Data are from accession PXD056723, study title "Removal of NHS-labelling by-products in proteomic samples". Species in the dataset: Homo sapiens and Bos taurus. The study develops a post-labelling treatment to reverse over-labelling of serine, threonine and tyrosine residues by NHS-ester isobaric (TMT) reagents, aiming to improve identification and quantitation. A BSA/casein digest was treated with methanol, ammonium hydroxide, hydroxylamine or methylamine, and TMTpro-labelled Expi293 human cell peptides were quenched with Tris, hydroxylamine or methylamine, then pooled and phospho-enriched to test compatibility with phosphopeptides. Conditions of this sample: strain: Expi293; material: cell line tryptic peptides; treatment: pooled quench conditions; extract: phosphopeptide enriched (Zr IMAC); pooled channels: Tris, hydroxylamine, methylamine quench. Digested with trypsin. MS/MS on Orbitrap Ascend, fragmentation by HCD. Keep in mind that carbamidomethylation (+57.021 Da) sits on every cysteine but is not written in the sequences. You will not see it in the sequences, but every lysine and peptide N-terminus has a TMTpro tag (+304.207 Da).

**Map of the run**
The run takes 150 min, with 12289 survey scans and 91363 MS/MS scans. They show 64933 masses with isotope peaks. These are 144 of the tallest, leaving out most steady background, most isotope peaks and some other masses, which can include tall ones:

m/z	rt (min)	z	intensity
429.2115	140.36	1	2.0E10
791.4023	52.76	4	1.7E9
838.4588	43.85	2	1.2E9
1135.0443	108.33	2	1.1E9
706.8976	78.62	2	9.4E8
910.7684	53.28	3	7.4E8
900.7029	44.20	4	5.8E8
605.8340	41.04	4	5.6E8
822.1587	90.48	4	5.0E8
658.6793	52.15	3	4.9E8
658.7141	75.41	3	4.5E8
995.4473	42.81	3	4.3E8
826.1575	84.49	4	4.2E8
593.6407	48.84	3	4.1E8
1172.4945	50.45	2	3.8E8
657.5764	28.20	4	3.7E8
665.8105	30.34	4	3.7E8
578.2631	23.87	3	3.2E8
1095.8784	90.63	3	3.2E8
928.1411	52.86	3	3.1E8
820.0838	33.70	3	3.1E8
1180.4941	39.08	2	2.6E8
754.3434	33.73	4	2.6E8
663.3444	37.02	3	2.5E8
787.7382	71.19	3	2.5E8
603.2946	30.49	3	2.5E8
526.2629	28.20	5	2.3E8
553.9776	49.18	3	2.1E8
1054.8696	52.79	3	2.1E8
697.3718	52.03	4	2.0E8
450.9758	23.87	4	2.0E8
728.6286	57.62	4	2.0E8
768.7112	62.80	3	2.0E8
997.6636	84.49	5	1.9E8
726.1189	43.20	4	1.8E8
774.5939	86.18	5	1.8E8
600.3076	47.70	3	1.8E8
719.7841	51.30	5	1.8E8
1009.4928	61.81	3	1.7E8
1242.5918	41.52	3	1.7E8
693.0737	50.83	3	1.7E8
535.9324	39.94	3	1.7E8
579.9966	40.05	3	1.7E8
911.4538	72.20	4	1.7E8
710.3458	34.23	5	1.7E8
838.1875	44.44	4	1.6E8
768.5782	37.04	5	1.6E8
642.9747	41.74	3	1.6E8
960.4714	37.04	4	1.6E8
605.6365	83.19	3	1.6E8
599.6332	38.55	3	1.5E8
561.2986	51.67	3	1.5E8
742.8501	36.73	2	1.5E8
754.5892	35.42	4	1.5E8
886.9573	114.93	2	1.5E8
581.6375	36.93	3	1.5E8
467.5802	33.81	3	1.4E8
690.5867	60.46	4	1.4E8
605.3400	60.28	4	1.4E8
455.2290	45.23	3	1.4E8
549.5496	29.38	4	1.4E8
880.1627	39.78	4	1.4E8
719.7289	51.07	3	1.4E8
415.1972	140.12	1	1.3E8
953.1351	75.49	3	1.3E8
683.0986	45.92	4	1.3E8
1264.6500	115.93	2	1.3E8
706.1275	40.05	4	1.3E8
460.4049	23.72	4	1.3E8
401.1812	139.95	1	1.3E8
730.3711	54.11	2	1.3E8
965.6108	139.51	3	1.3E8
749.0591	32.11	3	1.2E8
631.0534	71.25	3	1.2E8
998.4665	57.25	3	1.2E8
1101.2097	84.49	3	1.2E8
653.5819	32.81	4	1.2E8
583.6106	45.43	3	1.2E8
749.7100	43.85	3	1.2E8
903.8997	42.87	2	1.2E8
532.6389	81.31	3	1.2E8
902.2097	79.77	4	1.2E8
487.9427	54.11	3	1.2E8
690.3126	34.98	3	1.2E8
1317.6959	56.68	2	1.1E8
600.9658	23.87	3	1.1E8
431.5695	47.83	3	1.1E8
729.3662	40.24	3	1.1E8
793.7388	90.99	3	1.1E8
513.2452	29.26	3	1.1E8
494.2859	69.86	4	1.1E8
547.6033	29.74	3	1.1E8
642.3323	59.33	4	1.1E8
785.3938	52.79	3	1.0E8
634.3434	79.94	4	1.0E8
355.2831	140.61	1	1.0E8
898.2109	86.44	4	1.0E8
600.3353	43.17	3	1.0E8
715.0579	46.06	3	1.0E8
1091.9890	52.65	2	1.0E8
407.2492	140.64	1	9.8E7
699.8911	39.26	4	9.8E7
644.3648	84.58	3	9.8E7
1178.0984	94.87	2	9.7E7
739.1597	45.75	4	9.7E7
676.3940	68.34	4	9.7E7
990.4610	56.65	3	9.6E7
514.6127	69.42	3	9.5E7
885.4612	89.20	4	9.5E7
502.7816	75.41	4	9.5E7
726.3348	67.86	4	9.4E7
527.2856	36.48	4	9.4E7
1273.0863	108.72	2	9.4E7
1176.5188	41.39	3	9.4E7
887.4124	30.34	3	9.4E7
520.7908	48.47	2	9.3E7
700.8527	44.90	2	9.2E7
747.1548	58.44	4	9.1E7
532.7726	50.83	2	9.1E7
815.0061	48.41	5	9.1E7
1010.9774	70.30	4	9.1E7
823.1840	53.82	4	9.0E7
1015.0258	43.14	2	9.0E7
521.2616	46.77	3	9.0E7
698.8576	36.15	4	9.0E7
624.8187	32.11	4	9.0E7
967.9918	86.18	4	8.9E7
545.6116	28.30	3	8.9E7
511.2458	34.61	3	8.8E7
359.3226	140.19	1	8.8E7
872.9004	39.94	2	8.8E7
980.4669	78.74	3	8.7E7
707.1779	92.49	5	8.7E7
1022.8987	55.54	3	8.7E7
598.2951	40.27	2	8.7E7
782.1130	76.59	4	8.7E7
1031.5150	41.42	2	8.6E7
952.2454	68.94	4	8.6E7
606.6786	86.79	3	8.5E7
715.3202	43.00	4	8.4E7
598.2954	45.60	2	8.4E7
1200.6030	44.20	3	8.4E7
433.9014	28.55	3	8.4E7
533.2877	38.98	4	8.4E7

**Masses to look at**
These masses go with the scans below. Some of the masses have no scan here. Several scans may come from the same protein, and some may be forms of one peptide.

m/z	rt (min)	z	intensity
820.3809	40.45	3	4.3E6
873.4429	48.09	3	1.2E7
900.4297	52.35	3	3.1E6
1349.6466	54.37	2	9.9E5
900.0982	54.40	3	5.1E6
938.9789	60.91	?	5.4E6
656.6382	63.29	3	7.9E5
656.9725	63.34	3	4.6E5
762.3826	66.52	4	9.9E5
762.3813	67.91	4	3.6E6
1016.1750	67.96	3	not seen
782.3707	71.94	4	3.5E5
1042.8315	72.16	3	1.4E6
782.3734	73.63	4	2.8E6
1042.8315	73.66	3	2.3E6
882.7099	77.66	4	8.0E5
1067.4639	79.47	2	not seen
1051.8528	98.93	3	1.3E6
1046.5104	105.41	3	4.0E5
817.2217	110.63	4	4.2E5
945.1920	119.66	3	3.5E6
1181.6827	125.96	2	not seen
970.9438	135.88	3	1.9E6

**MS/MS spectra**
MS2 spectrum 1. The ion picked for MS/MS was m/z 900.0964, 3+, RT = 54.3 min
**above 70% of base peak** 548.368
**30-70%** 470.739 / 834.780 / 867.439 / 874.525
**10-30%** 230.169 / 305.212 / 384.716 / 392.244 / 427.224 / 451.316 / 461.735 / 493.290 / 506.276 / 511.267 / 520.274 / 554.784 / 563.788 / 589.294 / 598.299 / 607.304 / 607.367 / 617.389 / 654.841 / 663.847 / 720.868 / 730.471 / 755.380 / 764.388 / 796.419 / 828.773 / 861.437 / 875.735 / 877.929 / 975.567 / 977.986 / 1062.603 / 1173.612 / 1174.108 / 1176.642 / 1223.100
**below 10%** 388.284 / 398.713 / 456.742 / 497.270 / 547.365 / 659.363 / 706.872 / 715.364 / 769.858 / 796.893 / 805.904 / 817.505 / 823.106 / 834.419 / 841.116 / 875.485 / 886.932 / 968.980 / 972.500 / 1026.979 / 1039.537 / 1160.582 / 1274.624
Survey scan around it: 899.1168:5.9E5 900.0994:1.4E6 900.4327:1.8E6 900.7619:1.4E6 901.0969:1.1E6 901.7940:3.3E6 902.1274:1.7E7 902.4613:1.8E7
Assignment: STPS(ph)HGSVSSLNSTGSLS(ph)PK [0.95]
From: Epidermal growth factor receptor substrate 15-like 1 (EPS15L1, Q9UBC2)
Explained peaks: y(2) at 548.37 | precursor-H3PO4^3 at 867.44 | b(7)-H3PO4^2 at 470.74 | y(6)-H3PO4 at 874.53 | b(12)-H3PO4^2 at 720.87 | b(2) at 493.29 | y(1) at 451.32 | b(8)-H3PO4^2 at 520.27 | y(3)-H3PO4 at 617.39 | y(4)-H3PO4 at 730.47 | b(5)-H3PO4 at 796.42 | y(9)-H3PO4 at 1176.64 | b(6)-H3PO4^2 at 427.22 | y(7)-H3PO4 at 975.57 | y(8)-H3PO4 at 1062.60 | b(9)-H3PO4^2 at 563.79 | b(1) at 392.24 | intact tag at 305.21 | b(10)-H3PO4^2 at 607.30 | b(13)-H3PO4^2 at 764.39 | b(11)-H3PO4^2 at 663.85 | b(16)-H3PO4^2 at 886.93 | y(8) at 1160.58 | b(18)-H3PO4^2 at 1026.98 | y(3) at 715.36 | b(4)-H3PO4 at 659.36 | b(5)-H3PO4^2 at 398.71 | y(9) at 1274.62 | y(5)-H3PO4 at 817.51 | y(6) at 972.50 | b(8)-H3PO4 at 1039.54 | b(12)^2 at 769.86

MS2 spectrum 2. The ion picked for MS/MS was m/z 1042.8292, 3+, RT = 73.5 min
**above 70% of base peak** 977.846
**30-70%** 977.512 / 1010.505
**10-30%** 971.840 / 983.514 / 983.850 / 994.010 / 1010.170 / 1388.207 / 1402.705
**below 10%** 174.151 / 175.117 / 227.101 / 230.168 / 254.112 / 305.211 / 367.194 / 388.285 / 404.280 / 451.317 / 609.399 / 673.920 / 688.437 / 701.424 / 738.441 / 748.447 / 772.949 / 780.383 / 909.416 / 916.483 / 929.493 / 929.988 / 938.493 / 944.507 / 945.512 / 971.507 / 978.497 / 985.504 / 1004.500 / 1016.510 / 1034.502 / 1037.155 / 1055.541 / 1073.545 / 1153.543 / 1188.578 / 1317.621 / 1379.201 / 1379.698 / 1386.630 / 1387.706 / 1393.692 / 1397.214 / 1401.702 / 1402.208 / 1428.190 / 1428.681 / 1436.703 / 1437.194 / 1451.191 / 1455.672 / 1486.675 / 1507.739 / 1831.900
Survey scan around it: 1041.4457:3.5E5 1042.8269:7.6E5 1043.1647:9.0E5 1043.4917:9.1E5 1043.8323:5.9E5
Assignment: VQRPKEES(ph)S(ph)EDENEVSNILR [0.99]
From: OTU domain-containing protein 4 (OTUD4, Q01804)
Explained peaks: precursor-H3PO4^3 M+1 at 1010.51 | precursor-H3PO4^3 at 1010.17 | y(1) at 175.12 | y(9) at 1073.55 | b(8)-H3PO4^2 at 772.95 | b(7)^2 at 738.44 | b(3) at 688.44 | intact tag at 305.21 | y(9)-H2O at 1055.54 | y(6) at 701.42 | precursor-NH3^3 at 1037.16 | b(6)^2 at 673.92 | y(10) at 1188.58 | y(8) at 944.51 | b(1) at 404.28 | y(11) at 1317.62 | b(5)^2 at 609.40 | y(12)-H3PO4 at 1386.63

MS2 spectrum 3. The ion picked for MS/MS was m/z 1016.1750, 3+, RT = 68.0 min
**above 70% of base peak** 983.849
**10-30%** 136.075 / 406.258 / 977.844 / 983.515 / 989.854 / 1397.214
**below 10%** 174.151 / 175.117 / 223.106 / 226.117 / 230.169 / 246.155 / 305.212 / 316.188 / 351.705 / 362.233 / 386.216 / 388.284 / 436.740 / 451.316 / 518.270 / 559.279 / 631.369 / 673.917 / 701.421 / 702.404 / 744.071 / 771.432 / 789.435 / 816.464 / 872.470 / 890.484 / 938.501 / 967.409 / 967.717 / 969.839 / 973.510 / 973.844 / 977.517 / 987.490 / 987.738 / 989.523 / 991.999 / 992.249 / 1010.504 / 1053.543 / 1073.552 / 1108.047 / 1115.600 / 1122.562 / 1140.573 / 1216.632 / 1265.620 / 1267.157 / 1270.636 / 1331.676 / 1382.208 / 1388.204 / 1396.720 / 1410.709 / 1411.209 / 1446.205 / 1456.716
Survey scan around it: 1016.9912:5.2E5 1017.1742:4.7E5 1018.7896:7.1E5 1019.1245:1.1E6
Against scan 2, the neutral mass is about 79.96 Da lighter. The peaks in common include scan 2's b(6)^2, y(1), y(6) and y(9).
Assignment: VQRPKEESS(ph)EDENEVSNILR [0.55]; alternatively VQRPKEES(ph)SEDENEVSNILR [0.35]
From: OTU domain-containing protein 4 (OTUD4, Q01804)
Explained peaks (top candidate): precursor-H3PO4^3 at 983.52 | y(1) at 175.12 | y(9) at 1073.55 | intact tag at 305.21 | precursor-NH3^3 at 1010.50 | b(11)-H3PO4^2 at 938.50 | b(11)^2 at 987.49 | b(6)^2 at 673.92 | y(6) at 701.42 | b(9)-H3PO4^2 at 816.46

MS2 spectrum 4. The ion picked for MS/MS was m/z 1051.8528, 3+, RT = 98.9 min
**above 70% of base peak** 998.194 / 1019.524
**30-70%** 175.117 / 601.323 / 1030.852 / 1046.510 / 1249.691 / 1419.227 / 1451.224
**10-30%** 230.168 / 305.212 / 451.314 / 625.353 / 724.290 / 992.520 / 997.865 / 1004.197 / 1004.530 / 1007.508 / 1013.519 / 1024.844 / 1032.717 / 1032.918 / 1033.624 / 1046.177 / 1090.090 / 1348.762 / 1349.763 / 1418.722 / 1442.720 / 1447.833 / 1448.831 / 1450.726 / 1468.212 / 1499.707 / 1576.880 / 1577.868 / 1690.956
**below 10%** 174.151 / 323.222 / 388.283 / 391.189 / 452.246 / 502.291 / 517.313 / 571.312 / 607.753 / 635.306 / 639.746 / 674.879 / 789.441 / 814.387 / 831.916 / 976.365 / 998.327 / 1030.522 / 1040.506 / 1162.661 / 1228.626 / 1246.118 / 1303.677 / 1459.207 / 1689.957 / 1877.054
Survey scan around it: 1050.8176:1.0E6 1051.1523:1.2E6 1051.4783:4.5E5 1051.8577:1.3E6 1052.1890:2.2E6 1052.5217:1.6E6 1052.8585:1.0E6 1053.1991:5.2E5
Assignment: M(ox)NS(ph)QDSNTSVLEVVSEKPLSER [0.98]
From: DNA helicase MCM8 (MCM8, Q9UJA3)
Explained peaks: y(5) at 601.32 | precursor-NH3^3 M+1 at 1046.51 | y(1) at 175.12 | y(8) at 1249.69 | y(9) M+1 at 1349.76 | y(9) at 1348.76 | intact tag at 305.21 | y(10) M+1 at 1448.83 | y(8)^2 at 625.35 | precursor-NH3^3 at 1046.18 | y(10) at 1447.83 | y(6) at 1033.62 | y(11) at 1576.88 | b(5) at 976.37 | precursor-CH4SO^3 at 1030.52 | b(1) at 452.25 | b(3)-H3PO4 at 635.31 | b(2)-CH4SO at 502.29 | y(9)^2 at 674.88 | y(3) at 391.19 | y(7) at 1162.66 | y(6)^2 at 517.31 | y(12) at 1689.96

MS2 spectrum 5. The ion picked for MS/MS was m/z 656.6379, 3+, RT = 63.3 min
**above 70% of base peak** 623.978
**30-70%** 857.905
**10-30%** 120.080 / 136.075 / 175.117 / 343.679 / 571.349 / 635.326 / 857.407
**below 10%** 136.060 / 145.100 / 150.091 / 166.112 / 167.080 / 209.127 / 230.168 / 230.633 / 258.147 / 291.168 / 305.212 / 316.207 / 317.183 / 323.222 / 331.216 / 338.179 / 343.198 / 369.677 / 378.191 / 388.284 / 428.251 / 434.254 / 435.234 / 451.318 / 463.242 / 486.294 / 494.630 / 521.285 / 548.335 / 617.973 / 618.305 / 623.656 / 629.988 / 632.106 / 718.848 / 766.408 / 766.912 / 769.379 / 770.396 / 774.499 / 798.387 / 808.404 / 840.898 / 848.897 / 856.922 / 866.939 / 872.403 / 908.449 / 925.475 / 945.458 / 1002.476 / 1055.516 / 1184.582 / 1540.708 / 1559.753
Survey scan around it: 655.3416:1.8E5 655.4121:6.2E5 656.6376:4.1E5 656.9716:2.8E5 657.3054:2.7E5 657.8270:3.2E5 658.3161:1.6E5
Assignment: ESNYFGLS(ph)PEERR [0.99]
From: OTU domain-containing protein 4 (OTUD4, Q01804)
Explained peaks: precursor-H3PO4^3 at 623.98 | y(5)^2 at 343.68 | immonium Y at 136.08 | immonium F at 120.08 | y(1) at 175.12 | b(3) at 635.33 | b(4) at 798.39 | y(2)^2 at 166.11 | b(3)-NH3 at 618.31 | intact tag at 305.21 | y(3)^2 at 230.63 | b(6) at 1002.48 | b(1) at 434.25 | b(8)-H3PO4 at 1184.58 | y(8)-H3PO4^2 at 463.24 | b(5) at 945.46 | y(2) at 331.22 | a(4) at 770.40 | y(12)-H3PO4^2 at 718.85 | b(2) at 521.29 | y(6)-H3PO4^2 at 378.19 | y(8)-H3PO4 at 925.48

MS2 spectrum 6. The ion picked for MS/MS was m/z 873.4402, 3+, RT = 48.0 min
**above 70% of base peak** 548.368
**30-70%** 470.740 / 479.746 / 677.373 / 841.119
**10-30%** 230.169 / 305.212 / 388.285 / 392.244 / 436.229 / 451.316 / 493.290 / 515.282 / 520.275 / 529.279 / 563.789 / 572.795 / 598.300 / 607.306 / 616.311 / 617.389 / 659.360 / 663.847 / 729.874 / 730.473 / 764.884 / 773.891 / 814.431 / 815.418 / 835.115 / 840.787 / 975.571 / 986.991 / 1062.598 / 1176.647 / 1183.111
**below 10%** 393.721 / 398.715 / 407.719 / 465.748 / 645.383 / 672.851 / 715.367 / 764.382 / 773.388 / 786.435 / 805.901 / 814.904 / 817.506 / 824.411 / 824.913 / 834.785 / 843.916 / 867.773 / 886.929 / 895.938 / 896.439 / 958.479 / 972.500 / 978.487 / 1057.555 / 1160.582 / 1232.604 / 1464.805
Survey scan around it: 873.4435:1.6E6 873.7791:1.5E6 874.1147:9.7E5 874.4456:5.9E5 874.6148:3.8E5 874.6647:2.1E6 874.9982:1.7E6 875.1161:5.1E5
Compared with scan 1, this peptide measures about 79.97 Da lighter. Shared peaks include that scan's b(1), b(2), y(1), y(2), y(3), y(6) and y(8). Shifted by that mass, divided by the ion's charge: scan 1's b(12)^2 to 729.87.
Assignment: STPSHGSVSSLNSTGSLS(ph)PK [0.99]
From: Epidermal growth factor receptor substrate 15-like 1 (EPS15L1, Q9UBC2)
Explained peaks: y(2) at 548.37 | b(7)^2 at 479.75 | precursor-H3PO4^3 M+1 at 841.12 | b(4) at 677.37 | b(7)-H2O^2 at 470.74 | b(6)^2 at 436.23 | b(12)^2 at 729.87 | b(10)-H2O^2 at 607.31 | b(11)-H2O^2 at 663.85 | y(3)-H3PO4 at 617.39 | y(1) at 451.32 | b(8)-H2O^2 at 520.28 | b(2) at 493.29 | b(8)^2 at 529.28 | b(5) at 814.43 | y(4)-H3PO4 at 730.47 | precursor-H3PO4^3 at 840.79 | b(18)-H3PO4^2 at 986.99 | y(9)-H3PO4 at 1176.65 | b(9)-H2O^2 at 563.79 | b(9)^2 at 572.80 | y(7)-H3PO4 at 975.57 | intact tag at 305.21 | b(10)^2 at 616.31 | b(1) at 392.24 | y(8)-H3PO4 at 1062.60 | b(13)-H2O^2 M+1 at 764.88 | b(4)-H2O at 659.36 | b(13)^2 M+1 at 773.89 | b(16)-H2O^2 at 886.93 | b(16)^2 M+1 at 896.44 | b(5)^2 at 407.72 | y(3) at 715.37 | b(8) at 1057.56 | b(13)-H2O^2 at 764.38 | b(11)^2 at 672.85 | y(6) at 972.50 | precursor-NH3^3 at 867.77 | b(7) at 958.48 | b(13)^2 at 773.39 | b(16)^2 at 895.94 | y(5)-H3PO4 at 817.51 | b(14)-H2O^2 at 814.90 | b(5)-H2O^2 at 398.72 | y(8) at 1160.58 | b(15)-NH3^2 at 843.92 | a(5) at 786.44

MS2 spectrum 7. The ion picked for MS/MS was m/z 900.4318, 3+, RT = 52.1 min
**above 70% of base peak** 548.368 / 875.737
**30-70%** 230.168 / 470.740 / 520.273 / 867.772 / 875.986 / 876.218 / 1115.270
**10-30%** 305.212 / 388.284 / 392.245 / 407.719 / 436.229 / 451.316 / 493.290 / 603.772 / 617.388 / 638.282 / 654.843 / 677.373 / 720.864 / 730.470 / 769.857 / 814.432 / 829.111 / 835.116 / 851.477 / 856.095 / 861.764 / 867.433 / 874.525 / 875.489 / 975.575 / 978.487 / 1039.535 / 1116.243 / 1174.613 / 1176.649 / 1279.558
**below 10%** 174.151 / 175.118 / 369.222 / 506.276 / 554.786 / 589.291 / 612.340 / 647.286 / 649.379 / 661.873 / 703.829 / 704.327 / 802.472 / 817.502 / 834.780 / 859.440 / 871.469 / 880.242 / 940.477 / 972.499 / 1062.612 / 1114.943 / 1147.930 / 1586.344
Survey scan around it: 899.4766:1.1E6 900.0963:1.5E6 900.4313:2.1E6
Assignment: STPSHGS(ph)VSSLNSTGSLS(ph)PK via the M+1 peak [0.99]
From: Epidermal growth factor receptor substrate 15-like 1 (EPS15L1, Q9UBC2)
Explained peaks: y(2) at 548.37 | b(7)-H3PO4^2 at 470.74 | precursor-H3PO4^3 M+1 at 867.77 | b(8)-H3PO4^2 at 520.27 | y(1) at 451.32 | b(2) at 493.29 | y(6)-H3PO4 at 874.53 | intact tag at 305.21 | b(9)-H2O^2 at 603.77 | b(4) at 677.37 | y(3)-H3PO4 at 617.39 | b(5) at 814.43 | y(4)-H3PO4 at 730.47 | b(12)-H3PO4^2 at 720.86 | precursor-H3PO4^3 at 867.43 | y(9)-H3PO4 at 1176.65 | y(7)-H3PO4 at 975.58 | b(6)^2 at 436.23 | b(8)-H3PO4 at 1039.54 | b(12)^2 at 769.86 | b(1) at 392.25 | b(5)^2 at 407.72 | y(5)-H3PO4 at 817.50 | b(11)-H2O^2 M+1 at 704.33 | y(8)-H3PO4 at 1062.61 | b(7)-H3PO4 at 940.48 | b(10)-H2O^2 at 647.29 | b(11)-H2O^2 at 703.83 | a(4) at 649.38 | y(6) at 972.50

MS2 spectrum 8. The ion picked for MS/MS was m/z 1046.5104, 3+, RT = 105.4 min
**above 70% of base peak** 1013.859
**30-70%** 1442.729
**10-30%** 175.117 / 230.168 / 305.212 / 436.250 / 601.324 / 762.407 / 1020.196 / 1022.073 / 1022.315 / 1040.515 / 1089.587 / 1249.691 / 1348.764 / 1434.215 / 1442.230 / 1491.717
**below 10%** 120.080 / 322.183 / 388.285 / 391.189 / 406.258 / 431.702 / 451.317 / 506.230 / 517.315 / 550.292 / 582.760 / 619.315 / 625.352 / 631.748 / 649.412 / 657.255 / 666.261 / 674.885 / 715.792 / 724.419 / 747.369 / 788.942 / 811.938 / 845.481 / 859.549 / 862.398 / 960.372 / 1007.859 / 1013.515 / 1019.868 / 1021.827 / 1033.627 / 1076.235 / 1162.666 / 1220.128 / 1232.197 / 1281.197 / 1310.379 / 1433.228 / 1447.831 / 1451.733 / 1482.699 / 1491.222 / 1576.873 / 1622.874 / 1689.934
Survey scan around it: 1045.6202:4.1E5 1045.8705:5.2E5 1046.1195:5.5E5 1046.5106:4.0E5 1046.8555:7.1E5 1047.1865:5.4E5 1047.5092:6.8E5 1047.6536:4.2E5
Against scan 4, the neutral mass is about 16.03 Da lighter. Shared peaks include that scan's y(6)^2, y(7), y(8), y(8)^2, y(9), y(9)^2, y(10) and y(11).
Assignment: MNS(ph)QDSNTSVLEVVSEKPLSER [0.99]
From: DNA helicase MCM8 (MCM8, Q9UJA3)
Explained peaks: precursor-H3PO4^3 at 1013.86 | y(8) at 1249.69 | y(9) at 1348.76 | precursor-H2O^3 at 1040.52 | y(5) at 601.32 | y(1) at 175.12 | b(1) at 436.25 | y(17)^2 at 1089.59 | intact tag at 305.21 | y(11) at 1576.87 | b(5) at 960.37 | b(2) at 550.29 | y(7) at 1162.67 | y(10) at 1447.83 | y(6)^2 at 517.32 | b(5)-H3PO4 at 862.40 | b(3)-H3PO4 at 619.32 | y(6) at 1033.63 | y(8)^2 at 625.35 | y(12)^2 at 845.48 | y(11)^2 at 788.94 | y(9)^2 at 674.89 | y(10)^2 at 724.42 | b(21)-H3PO4^2 at 1433.23 | b(17)-H3PO4^2 at 1220.13 | y(3) at 391.19 | b(4)-H3PO4 at 747.37

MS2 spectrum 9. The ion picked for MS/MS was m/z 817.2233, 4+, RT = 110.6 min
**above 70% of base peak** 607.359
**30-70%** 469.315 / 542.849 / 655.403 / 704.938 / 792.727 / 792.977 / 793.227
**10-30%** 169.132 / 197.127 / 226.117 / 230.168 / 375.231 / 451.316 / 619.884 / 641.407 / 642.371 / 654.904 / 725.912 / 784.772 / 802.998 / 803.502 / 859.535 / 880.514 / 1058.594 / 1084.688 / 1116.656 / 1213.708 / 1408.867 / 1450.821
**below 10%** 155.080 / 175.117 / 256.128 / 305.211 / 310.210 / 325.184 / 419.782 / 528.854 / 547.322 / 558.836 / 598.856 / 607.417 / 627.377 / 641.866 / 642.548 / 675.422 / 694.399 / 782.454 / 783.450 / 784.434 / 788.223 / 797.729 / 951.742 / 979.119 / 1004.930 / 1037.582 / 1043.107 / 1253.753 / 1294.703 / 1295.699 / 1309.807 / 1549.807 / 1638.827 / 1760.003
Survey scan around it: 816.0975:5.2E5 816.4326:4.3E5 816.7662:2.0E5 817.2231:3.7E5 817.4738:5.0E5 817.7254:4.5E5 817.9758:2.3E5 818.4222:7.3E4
Assignment: KTVFPGAVPVLPAS(ph)PPPKDSLR [0.99]
From: Epidermal growth factor receptor substrate 15-like 1 (EPS15L1, Q9UBC2)
Explained peaks: y(8)^2 at 607.36 | b(8)^2 at 704.94 | b(4)^2 at 542.85 | precursor-H3PO4^4 M+2 at 793.23 | precursor-H3PO4^4 M+1 at 792.98 | b(7)^2 at 655.40 | b(3)^2 at 469.32 | precursor-H3PO4^4 at 792.73 | y(11)-H3PO4^2 at 725.91 | y(11)-H3PO4 at 1450.82 | y(14)-H3PO4^2 at 880.51 | int. VP at 197.13 | int. VP-CO at 169.13 | y(3) at 375.23 | b(10)^2 M+1 at 803.50 | y(8) at 1213.71 | b(8) at 1408.87 | b(6)^2 at 619.88 | b(10)^2 at 803.00 | y(9)-H3PO4^2 M+1 at 642.37 | y(7) at 1116.66 | b(4) at 1084.69 | int. PGA at 226.12 | b(11)^2 at 859.54 | y(1) at 175.12 | b(7) at 1309.81 | y(7)^2 at 558.84 | y(9)-H3PO4^2 at 641.87 | intact tag at 305.21 | int. PVL at 310.21 | int. PG at 155.08 | int. PGAV at 325.18 | b(2)^2 at 419.78 | y(12)-H3PO4^2 at 782.45

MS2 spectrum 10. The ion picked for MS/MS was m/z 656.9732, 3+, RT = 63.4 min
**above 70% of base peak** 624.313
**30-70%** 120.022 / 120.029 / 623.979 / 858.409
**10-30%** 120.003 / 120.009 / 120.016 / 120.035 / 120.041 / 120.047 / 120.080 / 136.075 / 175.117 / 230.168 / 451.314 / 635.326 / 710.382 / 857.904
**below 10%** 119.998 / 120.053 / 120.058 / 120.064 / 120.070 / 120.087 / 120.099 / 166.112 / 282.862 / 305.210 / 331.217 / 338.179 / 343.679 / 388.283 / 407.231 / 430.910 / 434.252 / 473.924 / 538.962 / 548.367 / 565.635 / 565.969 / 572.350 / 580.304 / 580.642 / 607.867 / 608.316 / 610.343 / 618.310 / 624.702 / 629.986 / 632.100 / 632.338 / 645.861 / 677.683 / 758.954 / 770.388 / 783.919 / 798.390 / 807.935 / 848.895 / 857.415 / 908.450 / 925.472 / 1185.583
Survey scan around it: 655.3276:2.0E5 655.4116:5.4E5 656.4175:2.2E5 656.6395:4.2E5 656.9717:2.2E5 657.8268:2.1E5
Assignment: ESNYFGLS(ph)PEERR via the M+1 peak [0.75]
From: OTU domain-containing protein 4 (OTUD4, Q01804), if the peptide is right
Explained peaks: precursor-H3PO4^3 M+1 at 624.31 | precursor-H3PO4^3 at 623.98 | immonium F at 120.08 | y(1) at 175.12 | immonium Y at 136.08 | b(3) at 635.33 | a(4) at 770.39 | intact tag at 305.21 | y(5)^2 at 343.68 | b(1) at 434.25 | y(2)^2 at 166.11 | y(8)-H3PO4 at 925.47 | b(4) at 798.39 | y(2) at 331.22

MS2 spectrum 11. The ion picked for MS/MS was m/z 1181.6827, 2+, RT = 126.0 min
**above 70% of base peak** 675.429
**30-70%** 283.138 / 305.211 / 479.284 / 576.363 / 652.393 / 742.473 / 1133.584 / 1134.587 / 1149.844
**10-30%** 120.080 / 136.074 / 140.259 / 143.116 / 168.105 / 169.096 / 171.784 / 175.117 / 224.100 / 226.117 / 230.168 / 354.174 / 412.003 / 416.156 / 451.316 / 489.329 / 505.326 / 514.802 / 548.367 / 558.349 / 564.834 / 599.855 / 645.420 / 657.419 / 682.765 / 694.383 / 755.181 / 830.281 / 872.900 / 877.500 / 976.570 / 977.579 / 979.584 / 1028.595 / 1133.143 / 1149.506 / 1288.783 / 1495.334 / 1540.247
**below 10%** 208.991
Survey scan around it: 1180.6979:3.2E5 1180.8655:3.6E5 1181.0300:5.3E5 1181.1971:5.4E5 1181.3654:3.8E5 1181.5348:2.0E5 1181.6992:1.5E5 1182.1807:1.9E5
Assignment: TVFPGAVPVLPAS(ph)PPPK [0.90]
From: Epidermal growth factor receptor substrate 15-like 1 (EPS15L1, Q9UBC2)
Explained peaks: y(4) at 742.47 | b(3) at 652.39 | intact tag at 305.21 | y(1) at 451.32 | immonium F at 120.08 | b(7) at 976.57 | int. PGA at 226.12 | y(2) at 548.37 | b(2) at 505.33 | y(3) at 645.42 | y(7)-H3PO4 at 979.58 | y(10)-H3PO4 at 1288.78 | b(6) at 877.50

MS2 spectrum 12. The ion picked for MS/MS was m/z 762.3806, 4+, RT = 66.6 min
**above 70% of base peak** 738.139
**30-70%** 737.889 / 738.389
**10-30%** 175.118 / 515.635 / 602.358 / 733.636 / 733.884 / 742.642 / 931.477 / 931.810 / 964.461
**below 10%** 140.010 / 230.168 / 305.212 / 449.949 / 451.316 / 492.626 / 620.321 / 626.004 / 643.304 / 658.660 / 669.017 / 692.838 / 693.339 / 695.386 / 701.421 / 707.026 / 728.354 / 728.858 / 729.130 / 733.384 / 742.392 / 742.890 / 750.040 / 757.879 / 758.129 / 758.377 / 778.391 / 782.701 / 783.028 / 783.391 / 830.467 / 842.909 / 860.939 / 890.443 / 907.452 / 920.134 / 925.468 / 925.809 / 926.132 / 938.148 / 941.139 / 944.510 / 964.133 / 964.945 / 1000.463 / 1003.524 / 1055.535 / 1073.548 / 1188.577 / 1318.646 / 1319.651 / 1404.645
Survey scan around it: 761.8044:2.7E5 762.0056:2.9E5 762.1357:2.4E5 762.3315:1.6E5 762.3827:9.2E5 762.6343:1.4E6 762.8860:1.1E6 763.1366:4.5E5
Against scan 2, the neutral mass is about 79.97 Da lighter. The peaks in common include that scan's y(1), y(6), y(8), y(9) and y(10).
Assignment: VQRPKEES(ph)SEDENEVSNILR [0.75]; alternatively VQRPKEESS(ph)EDENEVSNILR [0.10]
From: OTU domain-containing protein 4 (OTUD4, Q01804)
Explained peaks (top candidate): precursor-H3PO4^4 M+1 at 738.14 | precursor-H3PO4^4 M+2 at 738.39 | precursor-H3PO4^4 at 737.89 | y(5) at 602.36 | y(1) at 175.12 | precursor-NH3^4 M+1 at 758.38 | y(6) at 701.42 | y(9) at 1073.55 | precursor-NH3^4 at 758.13 | b(11)^3 at 658.66 | b(7)^3 at 492.63 | y(8) at 944.51 | b(14)^3 M+1 at 783.03 | y(12) at 1404.65 | intact tag at 305.21 | y(7) at 830.47 | y(10) at 1188.58 | b(10)^3 at 620.32 | b(14)^3 at 782.70 | precursor-H2O^4 at 757.88 | y(9)-H2O at 1055.54

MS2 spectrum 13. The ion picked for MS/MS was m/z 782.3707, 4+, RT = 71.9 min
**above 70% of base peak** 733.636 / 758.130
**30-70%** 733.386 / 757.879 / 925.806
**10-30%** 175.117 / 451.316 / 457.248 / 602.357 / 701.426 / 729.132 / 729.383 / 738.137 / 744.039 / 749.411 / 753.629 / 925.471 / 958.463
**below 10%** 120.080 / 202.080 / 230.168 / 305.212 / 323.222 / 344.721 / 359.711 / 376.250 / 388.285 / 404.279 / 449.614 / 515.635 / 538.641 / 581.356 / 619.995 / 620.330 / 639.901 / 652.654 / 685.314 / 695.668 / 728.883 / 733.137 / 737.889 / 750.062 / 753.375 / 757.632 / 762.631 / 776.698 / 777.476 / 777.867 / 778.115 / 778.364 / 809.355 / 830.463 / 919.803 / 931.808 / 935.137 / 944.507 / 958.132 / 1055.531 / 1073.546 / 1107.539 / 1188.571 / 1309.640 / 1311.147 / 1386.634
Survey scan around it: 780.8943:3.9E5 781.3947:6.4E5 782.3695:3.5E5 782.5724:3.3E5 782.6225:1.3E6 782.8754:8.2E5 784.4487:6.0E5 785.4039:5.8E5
Same neutral mass as scan 2, at another charge, but 2 min earlier. The peaks in common include scan 2's b(1), y(1), y(6), y(8), y(9) and y(10).
Assignment: VQRPKEES(ph)S(ph)EDENEVSNILR [0.99]
From: OTU domain-containing protein 4 (OTUD4, Q01804)
Explained peaks: precursor-H3PO4^4 M+1 at 758.13 | precursor-H3PO4^4 at 757.88 | y(1) at 175.12 | y(5) at 602.36 | y(6) at 701.43 | y(8) at 944.51 | y(9) at 1073.55 | intact tag at 305.21 | y(10) at 1188.57 | b(6)^3 at 449.61 | precursor-NH3^4 M+1 at 778.36 | b(3)^2 at 344.72 | precursor-NH3^4 at 778.12 | precursor-H2O^4 at 777.87 | y(7) at 830.46 | y(9)-H2O at 1055.53 | b(1) at 404.28 | b(11)^3 at 685.31 | b(14)^3 at 809.36 | y(12)-H3PO4 at 1386.63

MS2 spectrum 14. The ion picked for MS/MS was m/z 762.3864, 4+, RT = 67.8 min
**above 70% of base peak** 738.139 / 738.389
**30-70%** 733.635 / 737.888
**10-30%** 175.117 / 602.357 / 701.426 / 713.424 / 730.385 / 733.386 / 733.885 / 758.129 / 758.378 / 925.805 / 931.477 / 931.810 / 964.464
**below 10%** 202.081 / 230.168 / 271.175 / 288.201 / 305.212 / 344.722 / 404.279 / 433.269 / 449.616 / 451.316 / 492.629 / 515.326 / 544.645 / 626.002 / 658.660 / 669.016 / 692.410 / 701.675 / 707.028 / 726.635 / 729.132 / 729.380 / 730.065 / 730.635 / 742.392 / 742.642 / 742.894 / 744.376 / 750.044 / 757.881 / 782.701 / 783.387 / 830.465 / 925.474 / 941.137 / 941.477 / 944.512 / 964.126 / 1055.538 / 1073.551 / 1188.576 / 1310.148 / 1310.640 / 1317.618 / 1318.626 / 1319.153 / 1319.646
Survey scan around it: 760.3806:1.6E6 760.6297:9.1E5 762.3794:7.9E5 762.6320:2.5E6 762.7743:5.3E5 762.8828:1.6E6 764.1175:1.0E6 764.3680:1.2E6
Compared with scan 13, this peptide measures about 79.94 Da lighter. Recurring here: scan 13's b(6)^3, y(1), y(5), y(6), y(7), y(8), y(9) and y(10). Shifted by that mass, divided by the ion's charge: scan 13's b(11)^3 to 658.66, b(14)^3 to 782.70.
Assignment: VQRPKEES(ph)SEDENEVSNILR [0.50]; alternatively VQRPKEESS(ph)EDENEVSNILR [0.45]
From: OTU domain-containing protein 4 (OTUD4, Q01804)
Explained peaks (top candidate): precursor-H3PO4^4 M+1 at 738.14 | precursor-H3PO4^4 M+2 at 738.39 | precursor-H3PO4^4 at 737.89 | y(5) at 602.36 | y(1) at 175.12 | precursor-NH3^4 M+1 at 758.38 | y(6) at 701.43 | precursor-NH3^4 at 758.13 | precursor-H2O^4 at 757.88 | y(9) at 1073.55 | y(8) at 944.51 | b(14)^3 at 782.70 | y(7) at 830.47 | y(11) M+1 at 1318.63 | b(7)^3 at 492.63 | y(11) at 1317.62 | b(12)^3 at 701.68 | y(10) at 1188.58 | b(6)^3 at 449.62 | intact tag at 305.21 | b(11)^3 at 658.66 | y(2) at 288.20 | b(1) at 404.28 | y(4) at 515.33 | b(3)^2 at 344.72 | y(9)-H2O at 1055.54 | y(2)-NH3 at 271.18

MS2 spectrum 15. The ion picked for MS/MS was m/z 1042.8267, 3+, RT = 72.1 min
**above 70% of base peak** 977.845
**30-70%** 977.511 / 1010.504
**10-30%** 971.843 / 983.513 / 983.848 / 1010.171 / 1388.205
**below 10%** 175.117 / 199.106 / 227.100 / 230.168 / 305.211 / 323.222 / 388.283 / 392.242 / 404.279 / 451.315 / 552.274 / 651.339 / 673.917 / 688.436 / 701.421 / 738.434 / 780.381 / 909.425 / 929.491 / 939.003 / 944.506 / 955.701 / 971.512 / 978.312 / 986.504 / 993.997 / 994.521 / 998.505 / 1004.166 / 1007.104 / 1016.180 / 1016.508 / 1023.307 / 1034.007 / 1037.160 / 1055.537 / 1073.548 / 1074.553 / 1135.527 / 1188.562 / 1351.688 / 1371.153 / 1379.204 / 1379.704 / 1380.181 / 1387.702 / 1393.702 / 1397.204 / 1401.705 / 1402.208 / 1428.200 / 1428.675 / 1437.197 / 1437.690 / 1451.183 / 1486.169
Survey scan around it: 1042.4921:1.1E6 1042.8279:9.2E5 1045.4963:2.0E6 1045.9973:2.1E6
The same neutral mass as scan 13, at another charge and at about the same time. Recurring here: that scan's b(1), y(1), y(6), y(8) and y(9).
Assignment: VQRPKEES(ph)S(ph)EDENEVSNILR [0.90]
From: OTU domain-containing protein 4 (OTUD4, Q01804)
Explained peaks: precursor-H3PO4^3 M+1 at 1010.50 | precursor-H3PO4^3 at 1010.17 | y(1) at 175.12 | b(7)^2 at 738.43 | y(9) M+1 at 1074.55 | intact tag at 305.21 | y(9) at 1073.55 | y(9)-H2O at 1055.54 | b(3) at 688.44 | b(1) at 404.28 | y(6) at 701.42 | precursor-NH3^3 at 1037.16 | y(8) at 944.51 | b(18)-H3PO4^2 at 1371.15 | b(6)^2 at 673.92

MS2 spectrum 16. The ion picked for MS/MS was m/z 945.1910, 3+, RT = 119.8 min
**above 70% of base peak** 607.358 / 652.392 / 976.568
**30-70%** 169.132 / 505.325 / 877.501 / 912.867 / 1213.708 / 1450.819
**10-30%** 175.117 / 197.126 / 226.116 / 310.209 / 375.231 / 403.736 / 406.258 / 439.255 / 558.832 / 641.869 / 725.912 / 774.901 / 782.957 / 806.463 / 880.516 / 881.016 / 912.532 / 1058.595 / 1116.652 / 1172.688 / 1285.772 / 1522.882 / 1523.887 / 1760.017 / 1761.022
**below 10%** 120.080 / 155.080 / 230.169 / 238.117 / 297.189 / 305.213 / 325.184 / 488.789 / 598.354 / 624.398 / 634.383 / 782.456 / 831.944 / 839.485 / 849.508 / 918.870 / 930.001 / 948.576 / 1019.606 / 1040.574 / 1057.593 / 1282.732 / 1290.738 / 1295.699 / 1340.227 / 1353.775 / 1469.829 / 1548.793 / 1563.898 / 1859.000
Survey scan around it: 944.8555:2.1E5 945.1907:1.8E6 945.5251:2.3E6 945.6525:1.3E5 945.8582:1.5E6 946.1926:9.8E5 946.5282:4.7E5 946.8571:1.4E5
Compared with scan 9, this peptide measures about 432.31 Da lighter. The peaks in common include that scan's y(1), y(3), y(7), y(7)^2, y(8) and y(8)^2. Shifted by that mass: that scan's b(7) to 877.50 (b(6) here), b(8) to 976.57 (b(7) here).
Assignment: TVFPGAVPVLPAS(ph)PPPKDSLR [0.99]
From: Epidermal growth factor receptor substrate 15-like 1 (EPS15L1, Q9UBC2)
Explained peaks: y(8)^2 at 607.36 | b(7) at 976.57 | b(3) at 652.39 | b(6) at 877.50 | y(11)-H3PO4 at 1450.82 | y(8) at 1213.71 | b(2) at 505.33 | int. VP-CO at 169.13 | y(11)-H3PO4^2 at 725.91 | y(3) at 375.23 | b(1) at 406.26 | int. VP at 197.13 | y(9)-H3PO4^2 at 641.87 | y(14)-H3PO4 M+1 at 1761.02 | b(10) at 1285.77 | y(14)-H3PO4^2 M+1 at 881.02 | precursor-H3PO4^3 at 912.53 | int. PGA at 226.12 | b(5) at 806.46 | int. PVL at 310.21 | b(9) at 1172.69 | y(11)^2 at 774.90 | y(7) at 1116.65 | y(14)-H3PO4 at 1760.02 | y(1) at 175.12 | y(14)-H3PO4^2 at 880.52 | b(13)-H3PO4 M+1 at 1523.89 | b(13)-H3PO4 at 1522.88 | y(12)-H3PO4^2 M+1 at 782.96 | y(7)^2 at 558.83 | int. PG at 155.08 | y(12)-H3PO4^2 at 782.46 | int. PGAV at 325.18 | y(8)-H2O^2 at 598.35 | y(11) at 1548.79 | y(10)-H3PO4 at 1353.78 | immonium F at 120.08 | a(3) at 624.40 | intact tag at 305.21 | y(6) at 1019.61 | a(6) at 849.51 | int. PPPKD at 839.49 | b(3)-H2O at 634.38 | y(9)-H3PO4 at 1282.73 | a(7) at 948.58 | y(12)-H3PO4 at 1563.90

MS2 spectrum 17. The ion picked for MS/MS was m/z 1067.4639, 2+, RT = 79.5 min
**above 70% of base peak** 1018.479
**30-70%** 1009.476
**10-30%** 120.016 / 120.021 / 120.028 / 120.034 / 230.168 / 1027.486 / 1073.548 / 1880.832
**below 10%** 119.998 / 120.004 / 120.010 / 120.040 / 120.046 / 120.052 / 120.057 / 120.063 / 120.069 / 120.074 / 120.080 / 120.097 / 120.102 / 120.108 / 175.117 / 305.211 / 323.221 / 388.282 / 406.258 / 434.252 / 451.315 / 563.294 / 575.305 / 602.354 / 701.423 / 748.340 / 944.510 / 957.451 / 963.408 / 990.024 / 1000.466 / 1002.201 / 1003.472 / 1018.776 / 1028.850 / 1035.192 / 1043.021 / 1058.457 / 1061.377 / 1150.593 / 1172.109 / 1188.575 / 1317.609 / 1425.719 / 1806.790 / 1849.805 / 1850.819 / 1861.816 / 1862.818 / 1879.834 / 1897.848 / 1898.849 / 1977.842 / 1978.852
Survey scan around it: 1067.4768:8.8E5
Against scan 13, the neutral mass is about 992.54 Da lighter. The peaks in common include scan 13's y(1), y(5), y(6), y(8), y(9) and y(10).
Assignment: EES(ph)SEDENEVSNILR [0.50]; alternatively EESS(ph)EDENEVSNILR [0.45]
From: OTU domain-containing protein 4 (OTUD4, Q01804)
Explained peaks (top candidate): precursor-H3PO4^2 at 1018.48 | y(9) at 1073.55 | y(1) at 175.12 | intact tag at 305.21 | y(10) at 1188.58 | y(11) at 1317.61 | b(2) at 563.29 | precursor-H2O^2 at 1058.46 | b(1) at 434.25 | y(8) at 944.51 | y(6) at 701.42 | y(5) at 602.35 | a(1) at 406.26 | b(6)-H3PO4 at 963.41

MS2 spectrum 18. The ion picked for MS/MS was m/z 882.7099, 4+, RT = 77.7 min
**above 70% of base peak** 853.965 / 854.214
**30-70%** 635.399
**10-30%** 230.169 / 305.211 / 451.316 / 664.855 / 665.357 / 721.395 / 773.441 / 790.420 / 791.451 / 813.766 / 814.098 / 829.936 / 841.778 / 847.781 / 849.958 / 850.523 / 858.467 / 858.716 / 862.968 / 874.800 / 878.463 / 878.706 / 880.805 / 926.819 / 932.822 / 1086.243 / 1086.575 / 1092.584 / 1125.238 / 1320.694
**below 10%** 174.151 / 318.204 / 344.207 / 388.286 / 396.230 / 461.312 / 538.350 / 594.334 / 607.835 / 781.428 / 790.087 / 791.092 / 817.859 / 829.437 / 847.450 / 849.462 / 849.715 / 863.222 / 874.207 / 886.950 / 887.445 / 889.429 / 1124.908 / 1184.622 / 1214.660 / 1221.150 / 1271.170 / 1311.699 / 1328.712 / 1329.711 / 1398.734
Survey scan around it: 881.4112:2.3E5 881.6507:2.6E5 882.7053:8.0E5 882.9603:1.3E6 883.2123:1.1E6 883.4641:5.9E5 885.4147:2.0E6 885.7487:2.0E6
Assignment: RPEPSTLENITDDKYATVSS(ph)PSK [0.85]; alternatively RPEPSTLENITDDKYATVS(ph)SPSK [0.10]
From: OTU domain-containing protein 4 (OTUD4, Q01804)
Explained peaks (top candidate): y(3) at 635.40 | y(1) at 451.32 | b(9)^2 M+1 at 665.36 | precursor-NH3^4 at 878.46 | b(16)^3 M+1 at 814.10 | b(17)^3 M+1 at 847.78 | b(9)^2 at 664.86 | precursor-NH3^4 M+1 at 878.71 | intact tag at 305.21 | y(5)-H3PO4 at 791.45 | b(15)^3 M+1 at 790.42 | b(16)^3 at 813.77 | b(12)^2 M+1 at 829.94 | b(10)^2 at 721.40 | b(8)^2 at 607.84 | b(13)^2 M+1 at 887.45 | y(5)-H3PO4^2 at 396.23 | y(3)^2 at 318.20 | y(5) at 889.43 | y(2) at 538.35 | b(13)^2 at 886.95 | b(15)^2 at 1184.62 | b(17)^3 at 847.45 | b(12)^2 at 829.44 | b(9) M+1 at 1329.71 | b(9) at 1328.71 | b(8) at 1214.66 | b(1) at 461.31 | b(3)^2 at 344.21 | b(15)^3 at 790.09

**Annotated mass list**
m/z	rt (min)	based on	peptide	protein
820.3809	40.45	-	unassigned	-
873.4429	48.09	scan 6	STPSHGSVSSLNSTGSLS(ph)PK	EPS15L1
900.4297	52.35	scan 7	STPSHGS(ph)VSSLNSTGSLS(ph)PK via the M+1 peak	EPS15L1
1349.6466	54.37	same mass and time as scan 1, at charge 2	STPS(ph)HGSVSSLNSTGSLS(ph)PK	EPS15L1
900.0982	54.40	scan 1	STPS(ph)HGSVSSLNSTGSLS(ph)PK	EPS15L1
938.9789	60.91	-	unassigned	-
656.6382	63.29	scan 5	ESNYFGLS(ph)PEERR	OTUD4
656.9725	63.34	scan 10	ESNYFGLS(ph)PEERR via the M+1 peak (uncertain)	OTUD4, if the peptide is right
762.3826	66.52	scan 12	VQRPKEES(ph)SEDENEVSNILR (site uncertain)	OTUD4
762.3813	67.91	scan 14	VQRPKEES(ph)SEDENEVSNILR (site uncertain)	OTUD4
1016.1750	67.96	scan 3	VQRPKEESS(ph)EDENEVSNILR (site uncertain)	OTUD4
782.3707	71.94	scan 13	VQRPKEES(ph)S(ph)EDENEVSNILR	OTUD4
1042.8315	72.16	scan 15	VQRPKEES(ph)S(ph)EDENEVSNILR	OTUD4
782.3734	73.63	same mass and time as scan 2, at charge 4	VQRPKEES(ph)S(ph)EDENEVSNILR	OTUD4
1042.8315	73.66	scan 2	VQRPKEES(ph)S(ph)EDENEVSNILR	OTUD4
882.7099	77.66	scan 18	RPEPSTLENITDDKYATVSS(ph)PSK (site uncertain)	OTUD4
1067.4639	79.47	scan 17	EES(ph)SEDENEVSNILR (site uncertain)	OTUD4
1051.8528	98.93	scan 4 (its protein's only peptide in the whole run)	M(ox)NS(ph)QDSNTSVLEVVSEKPLSER	MCM8 (rests on one peptide)
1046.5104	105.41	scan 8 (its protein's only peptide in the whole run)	MNS(ph)QDSNTSVLEVVSEKPLSER	MCM8 (rests on one peptide)
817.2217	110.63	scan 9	KTVFPGAVPVLPAS(ph)PPPKDSLR	EPS15L1
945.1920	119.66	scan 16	TVFPGAVPVLPAS(ph)PPPKDSLR	EPS15L1
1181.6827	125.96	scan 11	TVFPGAVPVLPAS(ph)PPPK	EPS15L1
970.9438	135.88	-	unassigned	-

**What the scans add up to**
- Scans 1, 6, 7, 9, 11 and 16: 4 peptides of Epidermal growth factor receptor substrate 15-like 1 (EPS15L1, Q9UBC2). These scans cover residues 216-257 of its 864 residues.
- Scans 2, 3, 5, 12, 13, 14, 15, 17 and 18: 4 peptides of OTU domain-containing protein 4 (OTUD4, Q01804). These scans cover residues 436-448, 527-549 and 1016-1035 of its 1114 residues. Scan 10 may belong here too.